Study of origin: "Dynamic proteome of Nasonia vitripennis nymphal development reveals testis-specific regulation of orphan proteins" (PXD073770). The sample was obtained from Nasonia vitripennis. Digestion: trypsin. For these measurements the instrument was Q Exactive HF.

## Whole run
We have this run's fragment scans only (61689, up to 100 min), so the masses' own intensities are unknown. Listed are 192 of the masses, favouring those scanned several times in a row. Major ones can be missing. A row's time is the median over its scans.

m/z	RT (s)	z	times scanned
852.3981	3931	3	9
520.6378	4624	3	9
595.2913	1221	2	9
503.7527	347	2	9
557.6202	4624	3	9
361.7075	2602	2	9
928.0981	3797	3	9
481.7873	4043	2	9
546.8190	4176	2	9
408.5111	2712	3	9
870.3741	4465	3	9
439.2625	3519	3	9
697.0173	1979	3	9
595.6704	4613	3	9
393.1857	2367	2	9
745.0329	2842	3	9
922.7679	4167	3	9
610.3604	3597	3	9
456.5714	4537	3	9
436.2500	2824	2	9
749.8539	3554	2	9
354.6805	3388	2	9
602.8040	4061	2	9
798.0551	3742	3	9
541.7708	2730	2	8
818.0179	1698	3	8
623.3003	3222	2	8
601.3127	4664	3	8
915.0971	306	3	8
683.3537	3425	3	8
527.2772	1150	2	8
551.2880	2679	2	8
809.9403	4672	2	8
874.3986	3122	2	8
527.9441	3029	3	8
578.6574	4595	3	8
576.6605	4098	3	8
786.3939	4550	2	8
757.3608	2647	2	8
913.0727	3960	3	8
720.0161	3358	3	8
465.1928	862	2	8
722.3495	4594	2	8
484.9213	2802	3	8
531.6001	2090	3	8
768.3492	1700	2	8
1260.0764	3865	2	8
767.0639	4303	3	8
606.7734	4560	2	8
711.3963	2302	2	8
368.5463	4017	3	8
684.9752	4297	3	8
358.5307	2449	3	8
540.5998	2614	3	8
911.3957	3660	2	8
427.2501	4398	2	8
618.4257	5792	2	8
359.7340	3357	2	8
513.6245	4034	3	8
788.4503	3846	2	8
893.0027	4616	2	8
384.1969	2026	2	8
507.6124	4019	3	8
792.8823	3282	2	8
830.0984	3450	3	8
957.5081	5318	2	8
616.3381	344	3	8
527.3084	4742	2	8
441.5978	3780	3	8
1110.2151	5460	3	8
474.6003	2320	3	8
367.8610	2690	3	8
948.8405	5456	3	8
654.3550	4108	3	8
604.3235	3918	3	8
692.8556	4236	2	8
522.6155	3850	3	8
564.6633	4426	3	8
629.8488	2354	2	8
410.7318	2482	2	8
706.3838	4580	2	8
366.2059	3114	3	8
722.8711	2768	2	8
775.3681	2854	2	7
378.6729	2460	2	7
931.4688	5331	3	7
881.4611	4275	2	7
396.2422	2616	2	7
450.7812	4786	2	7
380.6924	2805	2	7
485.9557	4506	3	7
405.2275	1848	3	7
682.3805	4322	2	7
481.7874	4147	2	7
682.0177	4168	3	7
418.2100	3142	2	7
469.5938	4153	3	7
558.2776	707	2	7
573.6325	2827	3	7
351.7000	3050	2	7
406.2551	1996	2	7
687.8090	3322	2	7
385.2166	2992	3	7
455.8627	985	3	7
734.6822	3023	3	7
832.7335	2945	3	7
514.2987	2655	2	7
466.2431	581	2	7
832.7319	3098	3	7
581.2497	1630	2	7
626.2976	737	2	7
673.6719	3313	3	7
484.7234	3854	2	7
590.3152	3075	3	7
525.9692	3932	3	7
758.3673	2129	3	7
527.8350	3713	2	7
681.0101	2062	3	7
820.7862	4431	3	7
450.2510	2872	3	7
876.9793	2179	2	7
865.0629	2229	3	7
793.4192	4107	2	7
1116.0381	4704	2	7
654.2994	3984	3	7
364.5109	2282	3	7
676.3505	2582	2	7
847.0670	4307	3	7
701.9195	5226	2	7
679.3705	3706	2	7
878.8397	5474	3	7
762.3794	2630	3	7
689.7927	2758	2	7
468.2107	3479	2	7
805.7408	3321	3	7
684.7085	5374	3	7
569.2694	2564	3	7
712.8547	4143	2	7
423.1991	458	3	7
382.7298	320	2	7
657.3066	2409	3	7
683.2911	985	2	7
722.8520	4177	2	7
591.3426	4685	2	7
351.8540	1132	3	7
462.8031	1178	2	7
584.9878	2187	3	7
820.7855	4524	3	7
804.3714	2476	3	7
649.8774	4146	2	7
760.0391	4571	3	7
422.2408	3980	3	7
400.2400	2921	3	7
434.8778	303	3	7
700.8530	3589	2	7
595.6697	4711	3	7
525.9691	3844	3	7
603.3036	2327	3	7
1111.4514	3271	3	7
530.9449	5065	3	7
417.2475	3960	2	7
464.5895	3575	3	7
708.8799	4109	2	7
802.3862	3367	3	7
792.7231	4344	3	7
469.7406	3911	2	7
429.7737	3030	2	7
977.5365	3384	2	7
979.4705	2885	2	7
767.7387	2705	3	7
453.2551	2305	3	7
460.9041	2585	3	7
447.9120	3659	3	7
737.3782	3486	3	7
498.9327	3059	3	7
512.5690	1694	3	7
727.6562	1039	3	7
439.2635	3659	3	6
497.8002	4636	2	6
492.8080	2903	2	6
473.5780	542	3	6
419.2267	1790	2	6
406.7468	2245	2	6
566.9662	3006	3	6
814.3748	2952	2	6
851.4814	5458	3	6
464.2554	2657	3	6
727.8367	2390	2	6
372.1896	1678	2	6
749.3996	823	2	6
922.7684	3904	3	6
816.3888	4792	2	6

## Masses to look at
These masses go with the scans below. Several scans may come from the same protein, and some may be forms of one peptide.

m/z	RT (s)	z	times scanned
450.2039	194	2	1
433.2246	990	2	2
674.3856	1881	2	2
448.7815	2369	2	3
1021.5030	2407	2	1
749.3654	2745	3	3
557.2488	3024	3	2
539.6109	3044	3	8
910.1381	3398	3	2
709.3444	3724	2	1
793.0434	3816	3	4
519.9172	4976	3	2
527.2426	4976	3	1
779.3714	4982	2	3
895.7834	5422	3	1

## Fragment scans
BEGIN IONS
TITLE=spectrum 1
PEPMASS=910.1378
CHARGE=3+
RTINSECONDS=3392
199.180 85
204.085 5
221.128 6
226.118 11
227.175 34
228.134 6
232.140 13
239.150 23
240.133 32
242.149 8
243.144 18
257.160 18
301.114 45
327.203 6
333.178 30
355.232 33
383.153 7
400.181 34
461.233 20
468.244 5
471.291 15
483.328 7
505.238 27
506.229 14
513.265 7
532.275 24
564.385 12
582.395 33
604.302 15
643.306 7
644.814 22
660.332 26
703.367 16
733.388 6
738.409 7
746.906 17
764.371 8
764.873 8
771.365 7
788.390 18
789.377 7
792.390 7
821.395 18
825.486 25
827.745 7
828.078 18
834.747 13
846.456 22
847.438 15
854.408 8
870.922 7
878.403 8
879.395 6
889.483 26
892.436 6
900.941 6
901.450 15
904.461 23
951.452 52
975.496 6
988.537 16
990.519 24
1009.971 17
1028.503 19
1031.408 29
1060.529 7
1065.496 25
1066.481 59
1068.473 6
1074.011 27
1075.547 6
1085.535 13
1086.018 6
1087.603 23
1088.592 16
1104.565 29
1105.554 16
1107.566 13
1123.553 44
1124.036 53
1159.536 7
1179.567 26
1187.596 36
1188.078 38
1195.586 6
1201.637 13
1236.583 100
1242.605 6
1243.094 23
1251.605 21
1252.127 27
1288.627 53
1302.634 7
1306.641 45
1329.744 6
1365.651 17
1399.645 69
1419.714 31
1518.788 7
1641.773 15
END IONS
Fragment assignments: y3+ +GEK = 333.178, y4+ +Q = 461.233, y5+ +A = 532.275, y6+ +Q = 660.332, y7+ +Q = 788.390, y8+ +Y = 951.452, y9+ +D = 1066.481, y10+ +L = 1179.567, y11+ +G = 1236.583, y12+ +Y = 1399.645, y13++ +K = 764.371, y14+ +N = 1641.773, y14++ = 821.395, y15++ +V = 870.922, y17++ +DY = 1009.971, y18++ +Q = 1074.011, y19++ +V = 1123.553, y20++ +K = 1187.596, y21++ +Q = 1251.605, y21+++ = 834.747, b2+ +II = 227.175, b3+ +Q = 355.232, b4+ +K = 483.328, b5+ +V = 582.395, b7+ +QD = 825.486, b8+ +Y = 988.537, b9+ +V = 1087.603, b10+ +N = 1201.637, b11+ +K = 1329.744, b12++ +Y = 746.906, b15++ +GLD = 889.483, y6-NH3+ = 643.306, y7-NH3+ = 771.365, y18-NH3++ = 1065.496, y21-H2O++ = 1242.605, y21-NH3++ = 1243.094, b5-H2O+ = 564.385, b12-NH3++ = 738.409, a2+ = 199.180, p-NH3+++ = 904.461, VQ internal = 228.134, IQ internal = 242.149, NK internal = 243.144, QK internal = 257.160, y13++ 13C = 764.873
Candidate peptides:
- IIQKVQDYVNKYGLDYQQAQGEK (prob. 99%)
Protein: Uncharacterized protein (A0A7M7G0T6)

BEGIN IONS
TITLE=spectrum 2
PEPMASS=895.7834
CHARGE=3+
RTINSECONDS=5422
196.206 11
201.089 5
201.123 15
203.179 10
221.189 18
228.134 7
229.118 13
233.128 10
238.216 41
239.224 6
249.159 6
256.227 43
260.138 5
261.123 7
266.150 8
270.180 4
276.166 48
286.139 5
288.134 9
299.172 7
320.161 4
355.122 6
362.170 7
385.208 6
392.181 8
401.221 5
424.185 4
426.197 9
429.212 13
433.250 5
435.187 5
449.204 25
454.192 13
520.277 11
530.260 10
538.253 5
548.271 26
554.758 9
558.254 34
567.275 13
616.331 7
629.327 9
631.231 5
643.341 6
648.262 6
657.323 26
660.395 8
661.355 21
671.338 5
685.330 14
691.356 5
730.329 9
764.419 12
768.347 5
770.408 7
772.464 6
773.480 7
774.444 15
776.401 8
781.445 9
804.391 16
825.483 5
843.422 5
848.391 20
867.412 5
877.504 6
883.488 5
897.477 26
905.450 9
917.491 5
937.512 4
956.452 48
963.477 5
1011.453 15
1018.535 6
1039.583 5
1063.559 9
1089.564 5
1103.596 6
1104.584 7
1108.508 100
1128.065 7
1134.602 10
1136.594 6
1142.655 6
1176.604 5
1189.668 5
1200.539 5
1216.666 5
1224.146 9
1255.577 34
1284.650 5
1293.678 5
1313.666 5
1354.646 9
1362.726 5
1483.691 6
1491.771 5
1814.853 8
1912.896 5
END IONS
Fragment assignments: y2+ +TR = 276.166, y5+ +FFD = 685.330, y6+ +Y = 848.391, y7+ +Y = 1011.453, y8+ +P = 1108.508, y8++ = 554.758, y9+ +F = 1255.577, y10+ +V = 1354.646, y11+ +E = 1483.691, y14+ +PAY = 1814.853, y15++ +P = 956.452, b2+ +DL = 229.118, b3+ +Y = 392.181, b4+ +G = 449.204, b5+ +V = 548.271, b6+ +I = 661.355, b7+ +L = 774.444, b10+ +PPA = 1039.583, y4-NH3++ = 261.123, b5-H2O+ = 530.260, b6-H2O+ = 643.341, b12-H2O+ = 1313.666, a2+ = 201.123, a5+ = 520.277, PPA internal = 266.150, GVI internal = 270.180, YGV internal = 320.161, PYY internal = 424.185, PPAY internal = 429.212, PPAYE internal = 558.254, PPAYEV internal = 657.323
Candidate peptides:
- DLYGVILPPAYEVFPYYFFDTR (prob. 99%)
Protein: Uncharacterized protein (A0A7M7G0T6)

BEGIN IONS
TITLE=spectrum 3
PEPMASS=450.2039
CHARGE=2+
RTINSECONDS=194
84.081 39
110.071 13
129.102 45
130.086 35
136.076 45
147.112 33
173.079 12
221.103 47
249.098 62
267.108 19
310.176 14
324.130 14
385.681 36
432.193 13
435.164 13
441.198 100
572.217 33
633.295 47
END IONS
Fragment assignments: y1+ +K = 147.112, y2+ +Y = 310.176, y5+ +GEH = 633.295, y6++ +H = 385.681, b2+ +EH = 267.108, b3+ +G = 324.130, y1-H2O+ = 129.102, y1-NH3+ = 130.086, b2-H2O+ = 249.098, b4-H2O+ = 435.164, b5-H2O+ = 572.217, p-H2O++ = 441.198, Imm-K-NH3 = 84.081, Imm-H = 110.071, Imm-Y = 136.076
Candidate peptides:
- EHGEHYK (prob. 99%)
Protein: Uncharacterized protein (A0A7M7G0T6)

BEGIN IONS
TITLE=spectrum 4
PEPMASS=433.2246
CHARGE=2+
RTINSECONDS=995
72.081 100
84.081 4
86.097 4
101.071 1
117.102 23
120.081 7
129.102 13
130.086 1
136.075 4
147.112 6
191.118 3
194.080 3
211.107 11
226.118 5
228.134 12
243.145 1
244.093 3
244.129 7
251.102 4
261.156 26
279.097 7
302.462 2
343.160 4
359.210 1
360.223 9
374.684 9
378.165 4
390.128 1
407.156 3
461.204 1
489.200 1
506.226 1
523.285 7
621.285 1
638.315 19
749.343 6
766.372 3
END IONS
Fragment assignments: y1+ +K = 147.112, y2+ +N = 261.156, y3+ +V = 360.223, y4+ +Y = 523.285, y5+ +D = 638.315, y6+ +Q = 766.372, b2+ +VQ = 228.134, b3+ +D = 343.160, b4+ +Y = 506.226, y1-H2O+ = 129.102, y1-NH3+ = 130.086, y2-H2O+ = 243.145, y2-NH3+ = 244.129, y5-NH3+ = 621.285, y6-NH3+ = 749.343, y6-H2O++ = 374.684, b2-NH3+ = 211.107, b4-NH3+ = 489.200, QD internal = 244.093, DY-CO internal = 251.102, DY internal = 279.097, DYV internal = 378.165, QDY internal = 407.156, Imm-V = 72.081, Imm-K-NH3 = 84.081, Imm-Q = 101.071, Imm-Y = 136.075
Candidate peptides:
- VQDYVNK (prob. 99%)
Protein: Uncharacterized protein (A0A7M7G0T6)

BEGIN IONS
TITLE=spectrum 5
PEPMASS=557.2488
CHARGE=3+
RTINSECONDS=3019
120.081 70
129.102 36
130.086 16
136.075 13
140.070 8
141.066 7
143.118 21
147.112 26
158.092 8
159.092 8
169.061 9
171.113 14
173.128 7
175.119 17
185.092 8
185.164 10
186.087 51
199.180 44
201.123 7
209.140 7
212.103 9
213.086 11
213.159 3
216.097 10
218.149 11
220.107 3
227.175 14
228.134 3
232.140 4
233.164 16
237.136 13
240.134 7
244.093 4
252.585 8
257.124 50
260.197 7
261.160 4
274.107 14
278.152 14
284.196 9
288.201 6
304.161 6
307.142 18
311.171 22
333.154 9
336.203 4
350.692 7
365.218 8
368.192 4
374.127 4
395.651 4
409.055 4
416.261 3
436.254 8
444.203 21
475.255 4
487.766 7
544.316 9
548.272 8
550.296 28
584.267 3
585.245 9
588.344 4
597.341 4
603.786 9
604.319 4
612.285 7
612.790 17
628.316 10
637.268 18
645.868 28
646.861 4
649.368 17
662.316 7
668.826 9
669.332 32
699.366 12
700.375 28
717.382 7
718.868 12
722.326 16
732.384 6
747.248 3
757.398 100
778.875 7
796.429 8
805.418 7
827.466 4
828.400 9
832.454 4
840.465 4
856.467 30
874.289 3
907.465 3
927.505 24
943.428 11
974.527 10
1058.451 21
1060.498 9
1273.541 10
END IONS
Fragment assignments: y1+ +K = 147.112, y2+ +A = 218.149, y3+ +F = 365.218, y4+ +A = 436.254, y5+ +N = 550.296, y6+ +V = 649.368, y7+ +F = 796.429, b2+ +VH = 237.136, b3+ +V = 336.203, b7+ = 874.289, y1-H2O+ = 129.102, y1-NH3+ = 130.086, y2-NH3+ = 201.123, y8-NH3+ = 907.465, a2+ = 209.140, Imm-F = 120.081
Candidate peptides:
- VHVNQDQFVNAFAK + an iron(III) ion in place of three protons (+52.911 Da) (site open) (prob. 75%)
Protein: Uncharacterized protein (A0A7M7G0T6), if the peptide is right

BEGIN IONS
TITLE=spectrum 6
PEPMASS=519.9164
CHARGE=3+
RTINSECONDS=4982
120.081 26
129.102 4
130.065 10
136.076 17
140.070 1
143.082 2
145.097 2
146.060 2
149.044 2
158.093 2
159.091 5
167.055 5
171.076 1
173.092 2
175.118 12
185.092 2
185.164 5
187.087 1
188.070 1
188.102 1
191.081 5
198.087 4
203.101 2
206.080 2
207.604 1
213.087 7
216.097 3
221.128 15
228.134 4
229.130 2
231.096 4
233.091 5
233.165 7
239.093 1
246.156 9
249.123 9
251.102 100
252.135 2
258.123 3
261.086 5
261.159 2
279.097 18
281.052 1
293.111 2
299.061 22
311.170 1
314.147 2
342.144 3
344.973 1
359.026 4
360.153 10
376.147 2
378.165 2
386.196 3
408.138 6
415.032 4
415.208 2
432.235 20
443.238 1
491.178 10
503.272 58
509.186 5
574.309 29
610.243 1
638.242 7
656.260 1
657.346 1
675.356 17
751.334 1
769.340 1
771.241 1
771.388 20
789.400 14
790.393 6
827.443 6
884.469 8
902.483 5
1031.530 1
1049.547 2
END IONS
Fragment assignments: y1+ +R = 175.118, y2+ +A = 246.156, y3+ +W = 432.235, y4+ +A = 503.272, y5+ +A = 574.309, y6+ +T = 675.356, y7+ +N = 789.400, y8+ +L = 902.483, y9+ +F = 1049.547, b2+ +DY = 279.097, b3+ +E = 408.138, b4+ +T = 509.186, b5+ +F = 656.260, b6+ +L = 769.340, y1-NH3+ = 158.093, y2-NH3+ = 229.130, y3-NH3+ = 415.208, y6-H2O+ = 657.346, y7-H2O+ = 771.388, y7-H2O++ = 386.196, y8-H2O+ = 884.469, b2-H2O+ = 261.086, b4-H2O+ = 491.178, b5-H2O+ = 638.242, b6-H2O+ = 751.334, a2+ = 251.102, AA internal = 143.082, TA-CO internal = 145.097, TA internal = 173.092, NT-CO internal = 188.102, NT-H2O internal = 198.087, ET-CO internal = 203.101, ET-H2O internal = 213.087, NT internal = 216.097, TF-CO internal = 221.128, LN internal = 228.134, ET internal = 231.096, FL-CO internal = 233.165, TF internal = 249.123, AW internal = 258.123, FL internal = 261.159, YE internal = 293.111, ETF-H2O internal = 360.153, ETF internal = 378.165, Imm-F = 120.081, Imm-Y = 136.076, Imm-W = 159.091
Candidate peptides:
- DYETFLNTAAWAR (prob. 99%)
Protein: Uncharacterized protein (A0A7M7G0T6)

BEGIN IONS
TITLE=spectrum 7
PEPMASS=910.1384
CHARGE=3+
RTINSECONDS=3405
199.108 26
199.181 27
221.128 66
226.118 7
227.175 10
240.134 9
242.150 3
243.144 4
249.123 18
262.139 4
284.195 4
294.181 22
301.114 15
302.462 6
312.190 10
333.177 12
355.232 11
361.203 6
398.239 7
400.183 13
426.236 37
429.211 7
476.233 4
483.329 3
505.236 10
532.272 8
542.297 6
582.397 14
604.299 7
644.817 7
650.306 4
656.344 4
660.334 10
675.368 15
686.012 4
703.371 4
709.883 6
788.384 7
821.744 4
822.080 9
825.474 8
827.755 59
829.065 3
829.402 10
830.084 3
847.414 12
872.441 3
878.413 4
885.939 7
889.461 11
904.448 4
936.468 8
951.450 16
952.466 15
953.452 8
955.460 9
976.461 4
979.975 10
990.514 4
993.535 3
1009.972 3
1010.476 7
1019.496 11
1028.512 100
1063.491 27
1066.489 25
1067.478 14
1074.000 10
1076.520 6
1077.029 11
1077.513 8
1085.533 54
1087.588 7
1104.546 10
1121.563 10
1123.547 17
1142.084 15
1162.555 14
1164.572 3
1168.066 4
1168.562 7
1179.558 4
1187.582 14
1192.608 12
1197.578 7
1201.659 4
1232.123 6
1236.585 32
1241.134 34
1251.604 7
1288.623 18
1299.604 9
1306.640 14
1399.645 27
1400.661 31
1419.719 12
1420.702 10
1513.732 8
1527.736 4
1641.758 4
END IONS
Same precursor as scan 1 and at about the same time. The peaks in common include scan 1's y11+, y12+, y14+, y17++, y18++, y19++, y20++ and y21++.
Fragment assignments: y3+ +GEK = 333.177, y5+ +AQ = 532.272, y6+ +Q = 660.334, y7+ +Q = 788.384, y8+ +Y = 951.450, y8++ = 476.233, y9+ +D = 1066.489, y10+ +L = 1179.558, y11+ +G = 1236.585, y12+ +Y = 1399.645, y13+ +K = 1527.736, y14+ +N = 1641.758, y16++ +YV = 952.466, y17++ +D = 1009.972, y18++ +Q = 1074.000, y19++ +V = 1123.547, y20++ +K = 1187.582, y21++ +Q = 1251.604, y22+++ +I = 872.441, b2+ +II = 227.175, b3+ +Q = 355.232, b4+ +K = 483.329, b5+ +V = 582.397, b7+ +QD = 825.474, b10+ +YVN = 1201.659, b15++ = 889.461, a2+ = 199.181, p-NH3+++ = 904.448, y17++ 13C = 1010.476
Candidate peptides:
- IIQKVQDYVNKYGLDYQQAQGEK (prob. 99%)
Protein: Uncharacterized protein (A0A7M7G0T6)
Probable co-eluting peptide: TFPTINPSTGTVITHVSEGDKADVDK (3+), giving b2+ = 249.123, y2+ = 262.139, y6+ = 675.368, y8+ = 847.414, y9+ = 976.461, y10+ = 1063.491, y11+ = 1162.555, y13+ = 1400.661

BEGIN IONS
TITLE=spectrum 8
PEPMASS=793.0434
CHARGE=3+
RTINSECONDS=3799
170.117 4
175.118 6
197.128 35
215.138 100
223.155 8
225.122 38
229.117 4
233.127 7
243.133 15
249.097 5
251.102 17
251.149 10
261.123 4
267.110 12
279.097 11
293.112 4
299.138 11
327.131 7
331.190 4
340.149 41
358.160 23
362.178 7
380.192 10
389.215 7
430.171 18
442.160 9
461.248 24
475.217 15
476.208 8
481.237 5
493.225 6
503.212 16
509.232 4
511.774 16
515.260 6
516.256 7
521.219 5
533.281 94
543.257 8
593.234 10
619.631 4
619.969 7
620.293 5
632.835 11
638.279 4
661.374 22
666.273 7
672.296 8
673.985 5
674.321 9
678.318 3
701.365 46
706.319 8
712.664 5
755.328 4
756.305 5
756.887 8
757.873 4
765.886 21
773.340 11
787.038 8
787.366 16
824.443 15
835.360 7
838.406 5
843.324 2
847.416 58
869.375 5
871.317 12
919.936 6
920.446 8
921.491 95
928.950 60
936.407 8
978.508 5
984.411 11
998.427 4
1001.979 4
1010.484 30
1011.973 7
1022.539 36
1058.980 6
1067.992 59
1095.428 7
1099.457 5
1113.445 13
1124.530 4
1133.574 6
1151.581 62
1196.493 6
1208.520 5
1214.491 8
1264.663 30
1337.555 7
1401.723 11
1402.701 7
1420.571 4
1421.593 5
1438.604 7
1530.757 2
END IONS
Fragment assignments: y1+ +R = 175.118, y4+ +PNF = 533.281, y5+ +K = 661.374, y5++ = 331.190, y6+ +Y = 824.443, y7+ +P = 921.491, y7++ = 461.248, y8+ +T = 1022.539, y8++ = 511.774, y9+ +E = 1151.581, y10+ +I = 1264.663, y10++ = 632.835, y11+ +H = 1401.723, y11++ = 701.365, y12+ +E = 1530.757, y12++ = 765.886, y13++ +Y = 847.416, y14++ +Y = 928.950, y15++ +Y = 1010.484, y15+++ = 673.985, y16++ +D = 1067.992, y17++ +L = 1124.530, b2+ +EL = 243.133, b3+ +D = 358.160, b4+ +Y = 521.219, b8+ = 1113.445, y4-NH3+ = 516.256, y9-H2O+ = 1133.574, y12-H2O++ = 756.887, y13-H2O++ = 838.406, y14-H2O++ = 919.936, y16-H2O++ = 1058.980, b2-H2O+ = 225.122, b3-H2O+ = 340.149, b4-H2O+ = 503.212, b5-H2O+ = 666.273, b8-H2O+ = 1095.428, b9-H2O+ = 1208.520, b10-H2O+ = 1337.555, b11-H2O+ = 1438.604, a2+ = 215.138, a4+ = 493.225, p-H2O+++ = 787.038, p-NH3+++ = 787.366, HI-CO internal = 223.155, LD internal = 229.117, PY-CO internal = 233.127, EH-H2O internal = 249.097, DY-CO internal = 251.102, HI internal = 251.149, PY internal = 261.123, EH internal = 267.110, DY internal = 279.097, YE internal = 293.112, YY-CO internal = 299.138, YY internal = 327.131, EHI internal = 380.192, PYK internal = 389.215, YEH internal = 430.171, DYY internal = 442.160, HIET internal = 481.237, EHIE internal = 509.232, YEHI internal = 543.257, YYEH internal = 593.234, y15+++ 13C = 674.321, y14-H2O++ 13C = 920.446
Candidate peptides:
- ELDYYYEHIETPYKPNFR (prob. 99%)
Protein: Uncharacterized protein (A0A7M7G0T6)

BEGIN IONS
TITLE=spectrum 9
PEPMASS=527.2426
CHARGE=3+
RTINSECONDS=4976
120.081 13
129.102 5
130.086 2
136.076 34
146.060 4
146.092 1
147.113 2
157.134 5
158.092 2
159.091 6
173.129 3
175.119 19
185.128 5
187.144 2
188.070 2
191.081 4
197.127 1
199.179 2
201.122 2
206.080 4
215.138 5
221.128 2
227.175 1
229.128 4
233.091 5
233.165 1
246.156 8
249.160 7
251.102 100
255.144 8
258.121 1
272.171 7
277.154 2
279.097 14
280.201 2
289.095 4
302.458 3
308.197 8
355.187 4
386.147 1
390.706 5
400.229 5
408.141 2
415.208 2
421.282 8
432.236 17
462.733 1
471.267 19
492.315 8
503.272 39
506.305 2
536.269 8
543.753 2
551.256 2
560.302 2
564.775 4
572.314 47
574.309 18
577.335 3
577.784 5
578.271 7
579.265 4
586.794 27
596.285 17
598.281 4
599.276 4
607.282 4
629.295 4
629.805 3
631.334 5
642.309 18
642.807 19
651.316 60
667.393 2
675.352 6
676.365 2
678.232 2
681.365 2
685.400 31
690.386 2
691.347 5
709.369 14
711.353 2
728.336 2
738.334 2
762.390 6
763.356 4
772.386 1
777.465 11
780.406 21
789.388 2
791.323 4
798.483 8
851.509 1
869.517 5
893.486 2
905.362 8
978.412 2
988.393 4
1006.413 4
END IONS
Fragment assignments: nothing assigned
Candidate peptides: no peptide assigned

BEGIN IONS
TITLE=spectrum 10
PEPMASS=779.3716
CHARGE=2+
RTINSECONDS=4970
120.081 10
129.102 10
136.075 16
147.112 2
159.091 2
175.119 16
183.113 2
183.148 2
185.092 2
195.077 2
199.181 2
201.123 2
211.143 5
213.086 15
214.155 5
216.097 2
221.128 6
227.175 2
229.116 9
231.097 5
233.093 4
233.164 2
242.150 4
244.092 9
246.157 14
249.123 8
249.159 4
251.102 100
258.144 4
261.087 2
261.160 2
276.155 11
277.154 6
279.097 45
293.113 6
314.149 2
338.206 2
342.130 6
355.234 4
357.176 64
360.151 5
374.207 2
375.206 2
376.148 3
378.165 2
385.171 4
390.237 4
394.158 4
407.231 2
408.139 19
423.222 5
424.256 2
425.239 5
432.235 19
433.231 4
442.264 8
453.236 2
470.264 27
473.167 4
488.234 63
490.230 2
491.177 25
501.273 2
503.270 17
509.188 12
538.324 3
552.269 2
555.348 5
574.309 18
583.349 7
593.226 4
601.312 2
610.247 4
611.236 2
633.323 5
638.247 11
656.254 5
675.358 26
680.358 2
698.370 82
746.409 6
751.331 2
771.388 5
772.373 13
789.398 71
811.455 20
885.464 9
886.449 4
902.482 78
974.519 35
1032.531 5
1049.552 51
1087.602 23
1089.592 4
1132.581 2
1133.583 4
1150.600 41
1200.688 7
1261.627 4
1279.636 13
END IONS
Same neutral mass as scan 6, at another charge and at about the same time. Recurring here: scan 6's y2+, y3+, y4+, y5+, y6+, y7+, y8+ and y9+.
Fragment assignments: y1+ +R = 175.119, y2+ +A = 246.157, y3+ +W = 432.235, y4+ +A = 503.270, y5+ +A = 574.309, y6+ +T = 675.358, y7+ +N = 789.398, y8+ +L = 902.482, y9+ +F = 1049.552, y10+ +T = 1150.600, y11+ +E = 1279.636, b2+ +DY = 279.097, b3+ +E = 408.139, b4+ +T = 509.188, b5+ +F = 656.254, y7-H2O+ = 771.388, y7-NH3+ = 772.373, y8-NH3+ = 885.464, y9-NH3+ = 1032.531, y10-H2O+ = 1132.581, y11-H2O+ = 1261.627, b2-H2O+ = 261.087, b4-H2O+ = 491.177, b5-H2O+ = 638.247, b6-H2O+ = 751.331, a2+ = 251.102, ET-H2O internal = 213.086, NT internal = 216.097, TF-CO internal = 221.128, ET internal = 231.097, FL-CO internal = 233.164, TF internal = 249.123, FL internal = 261.160, YE internal = 293.113, YET-H2O internal = 376.148, ETF internal = 378.165, YET internal = 394.158, Imm-F = 120.081, Imm-Y = 136.075, Imm-W = 159.091
Candidate peptides:
- DYETFLNTAAWAR (prob. 99%)
Protein: Uncharacterized protein (A0A7M7G0T6)

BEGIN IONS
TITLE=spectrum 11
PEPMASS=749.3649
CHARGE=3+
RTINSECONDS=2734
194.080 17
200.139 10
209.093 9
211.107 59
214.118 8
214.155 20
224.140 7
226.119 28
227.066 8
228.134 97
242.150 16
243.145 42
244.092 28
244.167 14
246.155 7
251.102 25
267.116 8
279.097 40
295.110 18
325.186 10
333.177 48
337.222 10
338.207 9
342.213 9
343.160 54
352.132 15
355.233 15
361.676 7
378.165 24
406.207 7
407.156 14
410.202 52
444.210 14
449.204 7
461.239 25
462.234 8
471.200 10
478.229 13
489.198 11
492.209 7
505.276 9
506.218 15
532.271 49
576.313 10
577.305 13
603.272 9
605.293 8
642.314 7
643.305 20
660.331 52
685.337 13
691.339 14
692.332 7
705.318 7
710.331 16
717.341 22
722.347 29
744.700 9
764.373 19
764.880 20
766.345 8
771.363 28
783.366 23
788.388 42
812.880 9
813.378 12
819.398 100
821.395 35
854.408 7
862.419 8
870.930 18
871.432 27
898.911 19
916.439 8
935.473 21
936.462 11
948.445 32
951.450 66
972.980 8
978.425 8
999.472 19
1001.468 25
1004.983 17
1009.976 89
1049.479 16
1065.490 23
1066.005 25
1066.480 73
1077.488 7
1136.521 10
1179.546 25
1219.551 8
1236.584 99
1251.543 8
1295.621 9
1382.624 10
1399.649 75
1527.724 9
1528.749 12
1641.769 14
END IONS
Compared with scan 1, this peptide measures about 482.32 Da lighter. The peaks in common include that scan's y9+, y11+, y12+, y13++, y14+, y14++, y15++ and y17++. Shifted by that mass: that scan's b7+ to 343.160 (b3+ here), b8+ to 506.218 (b4+ here), b9+ to 605.293 (b5+ here).
Fragment assignments: y3+ +GEK = 333.177, y4+ +Q = 461.239, y5+ +A = 532.271, y6+ +Q = 660.331, y7+ +Q = 788.388, y8+ +Y = 951.450, y9+ +D = 1066.480, y11+ +GL = 1236.584, y12+ +Y = 1399.649, y13+ +K = 1527.724, y13++ = 764.373, y14+ +N = 1641.769, y14++ = 821.395, y15++ +V = 870.930, y17++ +DY = 1009.976, b2+ +VQ = 228.134, b3+ +D = 343.160, b4+ +Y = 506.218, b5+ +V = 605.293, b11+ = 1295.621, y4-NH3+ = 444.210, y6-H2O+ = 642.314, y6-NH3+ = 643.305, y7-NH3+ = 771.363, y11-NH3+ = 1219.551, y12-NH3+ = 1382.624, y14-NH3++ = 812.880, y15-NH3++ = 862.419, y17-NH3++ = 1001.468, y18-NH3++ = 1065.490, b2-NH3+ = 211.107, b4-NH3+ = 489.198, b16-H2O++ = 948.445, a2+ = 200.139, a4+ = 478.229, VN internal = 214.118, NK internal = 243.145, QD internal = 244.092, DY-CO internal = 251.102, DY internal = 279.097, VNK internal = 342.213, DYV internal = 378.165, NKY internal = 406.207, QDY internal = 407.156, YGLD internal = 449.204, DYVN internal = 492.209, YVNK internal = 505.276, y13++ 13C = 764.880, y14-NH3++ 13C = 813.378, y15++ 13C = 871.432
Candidate peptides:
- VQDYVNKYGLDYQQAQGEK (prob. 99%)
Protein: Uncharacterized protein (A0A7M7G0T6)

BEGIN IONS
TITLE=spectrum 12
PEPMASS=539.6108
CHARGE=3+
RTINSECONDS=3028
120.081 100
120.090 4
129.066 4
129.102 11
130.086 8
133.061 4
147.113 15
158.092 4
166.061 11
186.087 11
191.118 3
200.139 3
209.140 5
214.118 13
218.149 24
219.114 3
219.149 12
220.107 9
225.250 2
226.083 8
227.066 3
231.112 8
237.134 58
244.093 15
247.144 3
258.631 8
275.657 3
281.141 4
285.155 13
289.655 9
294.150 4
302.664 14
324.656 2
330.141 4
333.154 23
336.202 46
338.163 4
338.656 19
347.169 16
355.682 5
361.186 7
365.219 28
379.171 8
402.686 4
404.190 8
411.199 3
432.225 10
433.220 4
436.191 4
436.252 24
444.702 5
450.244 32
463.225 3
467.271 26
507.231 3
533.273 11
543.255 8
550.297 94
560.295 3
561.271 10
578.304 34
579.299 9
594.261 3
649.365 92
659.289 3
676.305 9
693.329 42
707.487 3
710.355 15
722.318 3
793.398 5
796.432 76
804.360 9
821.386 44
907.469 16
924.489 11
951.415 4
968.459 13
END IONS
Fragment assignments: y1+ +K = 147.113, y2+ +A = 218.149, y3+ +F = 365.219, y4+ +A = 436.252, y5+ +N = 550.297, y5++ = 275.657, y6+ +V = 649.365, y7+ +F = 796.432, y8+ +Q = 924.489, b2+ +VH = 237.134, b3+ +V = 336.202, b4+ +N = 450.244, b5+ +Q = 578.304, b5++ = 289.655, b6+ +D = 693.329, b6++ = 347.169, b7+ +Q = 821.386, b7++ = 411.199, b8+ +F = 968.459, y1-H2O+ = 129.102, y1-NH3+ = 130.086, y2-H2O+ = 200.139, y5-NH3+ = 533.273, y8-NH3+ = 907.469, b4-NH3+ = 433.220, b5-H2O+ = 560.295, b5-NH3+ = 561.271, b5-NH3++ = 281.141, b6-NH3+ = 676.305, b6-H2O++ = 338.163, b6-NH3++ = 338.656, b7-NH3+ = 804.360, b7-NH3++ = 402.686, a2+ = 209.140, a7+ = 793.398, NA-CO internal = 158.092, NA internal = 186.087, AF-CO internal = 191.118, VN internal = 214.118, AF internal = 219.114, FV-CO internal = 219.149, QD internal = 244.093, FV internal = 247.144, VNA internal = 285.155, NAF internal = 333.154, FVN internal = 361.186, NAFA internal = 404.190, FVNA internal = 432.225, Imm-F = 120.081
Candidate peptides:
- VHVNQDQFVNAFAK (prob. 99%)
Protein: Uncharacterized protein (A0A7M7G0T6)

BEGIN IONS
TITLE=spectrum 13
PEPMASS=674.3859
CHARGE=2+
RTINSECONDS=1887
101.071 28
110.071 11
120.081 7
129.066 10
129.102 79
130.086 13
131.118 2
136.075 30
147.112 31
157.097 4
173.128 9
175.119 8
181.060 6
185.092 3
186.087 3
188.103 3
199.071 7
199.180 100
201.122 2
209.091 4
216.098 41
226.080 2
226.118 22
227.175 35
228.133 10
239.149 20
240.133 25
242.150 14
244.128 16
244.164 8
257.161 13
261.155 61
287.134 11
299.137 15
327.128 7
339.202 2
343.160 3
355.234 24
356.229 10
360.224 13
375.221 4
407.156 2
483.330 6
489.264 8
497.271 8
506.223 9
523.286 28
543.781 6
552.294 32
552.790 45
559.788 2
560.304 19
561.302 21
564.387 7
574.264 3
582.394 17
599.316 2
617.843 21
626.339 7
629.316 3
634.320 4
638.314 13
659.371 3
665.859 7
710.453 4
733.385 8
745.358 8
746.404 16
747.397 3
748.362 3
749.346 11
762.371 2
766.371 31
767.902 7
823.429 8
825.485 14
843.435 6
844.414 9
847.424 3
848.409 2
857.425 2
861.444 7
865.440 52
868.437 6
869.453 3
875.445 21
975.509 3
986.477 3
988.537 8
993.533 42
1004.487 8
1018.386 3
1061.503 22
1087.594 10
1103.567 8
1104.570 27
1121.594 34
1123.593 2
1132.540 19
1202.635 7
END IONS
Compared with scan 4, this peptide measures about 482.32 Da heavier. Shared peaks include that scan's y1+, y2+, y3+, y4+, y5+ and y6+. Moved by the same mass: scan 4's b2+ to 710.453 (b6+ here), b3+ to 825.485 (b7+ here), b4+ to 988.537 (b8+ here).
Fragment assignments: y1+ +K = 147.112, y2+ +N = 261.155, y3+ +V = 360.224, y4+ +Y = 523.286, y5+ +D = 638.314, y6+ +Q = 766.371, y7+ +V = 865.440, y8+ +K = 993.533, y8++ = 497.271, y9+ +Q = 1121.594, y9++ = 561.302, y10++ +I = 617.843, b2+ +II = 227.175, b3+ +Q = 355.234, b4+ +K = 483.330, b5+ +V = 582.394, b6+ +Q = 710.453, b7+ +D = 825.485, b8+ +Y = 988.537, y1-H2O+ = 129.102, y1-NH3+ = 130.086, y2-NH3+ = 244.128, y6-H2O+ = 748.362, y6-NH3+ = 749.346, y7-H2O+ = 847.424, y7-NH3+ = 848.409, y9-NH3+ = 1104.570, y9-H2O++ = 552.294, y9-NH3++ = 552.790, b5-H2O+ = 564.387, a2+ = 199.180, VQ internal = 228.133, IQ internal = 242.150, QK internal = 257.161, VQD internal = 343.160, QKV internal = 356.229, QDY internal = 407.156, VQDY internal = 506.223, Imm-Q = 101.071, Imm-Y = 136.075
Candidate peptides:
- IIQKVQDYVNK (prob. 99%)
Protein: Uncharacterized protein (A0A7M7G0T6)

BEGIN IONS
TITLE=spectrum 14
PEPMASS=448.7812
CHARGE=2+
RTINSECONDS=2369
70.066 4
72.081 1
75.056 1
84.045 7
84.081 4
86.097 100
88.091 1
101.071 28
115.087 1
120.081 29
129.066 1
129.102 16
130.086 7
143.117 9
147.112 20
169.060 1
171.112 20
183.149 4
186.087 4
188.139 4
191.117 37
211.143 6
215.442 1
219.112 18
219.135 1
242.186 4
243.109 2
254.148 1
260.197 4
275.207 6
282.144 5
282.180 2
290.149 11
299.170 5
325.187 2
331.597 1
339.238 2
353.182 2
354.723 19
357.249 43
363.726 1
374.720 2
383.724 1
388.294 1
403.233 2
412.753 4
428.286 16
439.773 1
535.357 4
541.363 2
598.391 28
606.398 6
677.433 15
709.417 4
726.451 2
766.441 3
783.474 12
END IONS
Fragment assignments: y1+ +K = 147.112, y2+ +I = 260.197, y3+ +P = 357.249, y4+ +A = 428.286, y6+ +GL = 598.391, y7+ +Q = 726.451, y7++ = 363.726, y8+ +G = 783.474, b2+ +LG = 171.112, b3+ +Q = 299.170, y1-H2O+ = 129.102, y1-NH3+ = 130.086, y2-H2O+ = 242.186, y3-H2O+ = 339.238, y7-NH3+ = 709.417, y8-NH3+ = 766.441, y8-NH3++ = 383.724, b3-NH3+ = 282.144, a2+ = 143.117, p-H2O++ = 439.773, PI-CO internal = 183.149, GQ internal = 186.087, PI internal = 211.143, GQG internal = 243.109, LAP internal = 282.180, Imm-P = 70.066, Imm-Q-NH3 = 84.045, Imm-K-NH3 = 84.081, Imm-L/I = 86.097, Imm-Q = 101.071
Candidate peptides:
- LGQGLAPIK (prob. 99%)
Protein: Uncharacterized protein (A0A7M7G0T6)

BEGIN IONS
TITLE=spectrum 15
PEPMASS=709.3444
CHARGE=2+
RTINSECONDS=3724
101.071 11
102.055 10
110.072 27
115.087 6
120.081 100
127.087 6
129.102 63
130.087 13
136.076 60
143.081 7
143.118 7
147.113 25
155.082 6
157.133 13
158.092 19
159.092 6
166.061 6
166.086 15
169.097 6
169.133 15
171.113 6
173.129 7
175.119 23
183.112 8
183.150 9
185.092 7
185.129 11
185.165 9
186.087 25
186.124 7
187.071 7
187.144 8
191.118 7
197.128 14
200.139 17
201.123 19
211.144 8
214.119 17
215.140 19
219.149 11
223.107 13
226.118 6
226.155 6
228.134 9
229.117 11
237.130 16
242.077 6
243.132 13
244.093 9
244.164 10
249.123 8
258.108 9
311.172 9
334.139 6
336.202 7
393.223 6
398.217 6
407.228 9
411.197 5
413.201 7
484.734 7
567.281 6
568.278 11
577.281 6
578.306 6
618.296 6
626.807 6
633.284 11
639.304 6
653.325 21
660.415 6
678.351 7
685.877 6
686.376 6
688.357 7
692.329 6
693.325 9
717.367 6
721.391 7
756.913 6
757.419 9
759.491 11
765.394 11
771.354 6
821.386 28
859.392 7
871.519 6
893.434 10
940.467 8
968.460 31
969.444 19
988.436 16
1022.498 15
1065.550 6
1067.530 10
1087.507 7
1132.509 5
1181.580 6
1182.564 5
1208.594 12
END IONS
Relative to scan 12, this peptide measures about 199.14 Da lighter. The peaks in common include scan 12's b2+, b3+, b5+, b6+, b7+, b7++ and b8+. Moved by the same mass: that scan's y3+ to 166.086 (y1+ here).
Fragment assignments: y1+ +F = 166.086, b2+ +VH = 237.130, b3+ +V = 336.202, b5+ +NQ = 578.306, b6+ +D = 693.325, b7+ +Q = 821.386, b7++ = 411.197, b8+ +F = 968.460, b8++ = 484.734, b9+ +V = 1067.530, b10+ +N = 1181.580, b11++ +A = 626.807, y3-NH3+ = 334.139, b11-NH3++ = 618.296, a8+ = 940.467, Imm-Q = 101.071, Imm-H = 110.072, Imm-F = 120.081
Candidate peptides:
- VHVNQDQFVNAF (prob. 90%)
- VHVQNDQFVNAF (prob. 5%)
The order of two neighbouring residues is in doubt.
Protein: Uncharacterized protein (A0A7M7G0T6)

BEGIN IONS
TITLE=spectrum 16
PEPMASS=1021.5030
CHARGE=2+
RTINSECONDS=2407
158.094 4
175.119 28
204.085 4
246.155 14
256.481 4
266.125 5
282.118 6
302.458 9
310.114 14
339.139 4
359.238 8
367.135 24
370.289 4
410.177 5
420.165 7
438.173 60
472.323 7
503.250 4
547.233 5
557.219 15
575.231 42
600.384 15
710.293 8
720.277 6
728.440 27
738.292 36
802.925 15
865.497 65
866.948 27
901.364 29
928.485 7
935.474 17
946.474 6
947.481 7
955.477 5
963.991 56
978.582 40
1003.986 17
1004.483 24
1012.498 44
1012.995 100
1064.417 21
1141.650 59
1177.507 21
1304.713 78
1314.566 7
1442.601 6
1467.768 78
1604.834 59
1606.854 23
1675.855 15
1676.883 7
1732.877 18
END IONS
Fragment assignments: y1+ +R = 175.119, y2+ +A = 246.155, y3+ +L = 359.238, y4+ +L = 472.323, y5+ +Q = 600.384, y6+ +Q = 728.440, y7+ +H = 865.497, y8+ +I = 978.582, y9+ +Y = 1141.650, y10+ +Y = 1304.713, y11+ +Y = 1467.768, y12+ +H = 1604.834, y12++ = 802.925, y13+ +A = 1675.855, y14+ +G = 1732.877, y14++ = 866.948, y15++ +H = 935.474, y16++ +G = 963.991, b3+ +N[+0.9840]GH = 310.114, b4+ +G = 367.135, b5+ +A = 438.173, b6+ +H = 575.231, b7+ +Y = 738.292, b8+ +Y = 901.364, b9+ +Y = 1064.417, b10+ +I = 1177.507, b11+ +H = 1314.566, b12+ +Q = 1442.601, y1-NH3+ = 158.094, y16-NH3++ = 955.477, b5-H2O+ = 420.165, b6-H2O+ = 557.219, b7-H2O+ = 720.277, a3+ = 282.118, a4+ = 339.139, a5+ = 410.177, a6+ = 547.233, p-H2O++ = 1012.498, p-NH3++ = 1012.995, HQ internal = 266.125
Candidate peptides:
- N[+0.9840]GHGAHYYYIHQQLLAR (prob. 99%)
Protein: Uncharacterized protein (A0A7M7G0T6)

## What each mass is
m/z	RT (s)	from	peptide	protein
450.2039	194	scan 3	EHGEHYK	Uncharacterized protein (A0A7M7G0T6)
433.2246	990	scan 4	VQDYVNK	Uncharacterized protein (A0A7M7G0T6)
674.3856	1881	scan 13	IIQKVQDYVNK	Uncharacterized protein (A0A7M7G0T6)
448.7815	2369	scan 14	LGQGLAPIK	Uncharacterized protein (A0A7M7G0T6)
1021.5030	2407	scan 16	N[+0.9840]GHGAHYYYIHQQLLAR	Uncharacterized protein (A0A7M7G0T6)
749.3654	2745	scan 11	VQDYVNKYGLDYQQAQGEK	Uncharacterized protein (A0A7M7G0T6)
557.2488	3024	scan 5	VHVNQDQFVNAFAK, carrying an iron(III) ion in place of three protons (+52.911 Da) at an undetermined site (uncertain)	Uncharacterized protein (A0A7M7G0T6), if the peptide is right
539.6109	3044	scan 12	VHVNQDQFVNAFAK	Uncharacterized protein (A0A7M7G0T6)
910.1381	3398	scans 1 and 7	IIQKVQDYVNKYGLDYQQAQGEK	Uncharacterized protein (A0A7M7G0T6)
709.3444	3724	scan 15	VHVNQDQFVNAF	Uncharacterized protein (A0A7M7G0T6)
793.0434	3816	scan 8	ELDYYYEHIETPYKPNFR	Uncharacterized protein (A0A7M7G0T6)
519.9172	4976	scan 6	DYETFLNTAAWAR	Uncharacterized protein (A0A7M7G0T6)
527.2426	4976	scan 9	unknown	-
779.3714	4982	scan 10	DYETFLNTAAWAR	Uncharacterized protein (A0A7M7G0T6)
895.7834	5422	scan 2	DLYGVILPPAYEVFPYYFFDTR	Uncharacterized protein (A0A7M7G0T6)

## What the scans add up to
- Scans 1, 2, 3, 4, 6, 7, 8, 10, 11, 12, 13, 14, 15 and 16: 12 peptides of Uncharacterized protein (A0A7M7G0T6). These scans cover residues 122-148, 155-199, 253-276 and 282-308 of its 877 residues. Scan 5 may belong here too.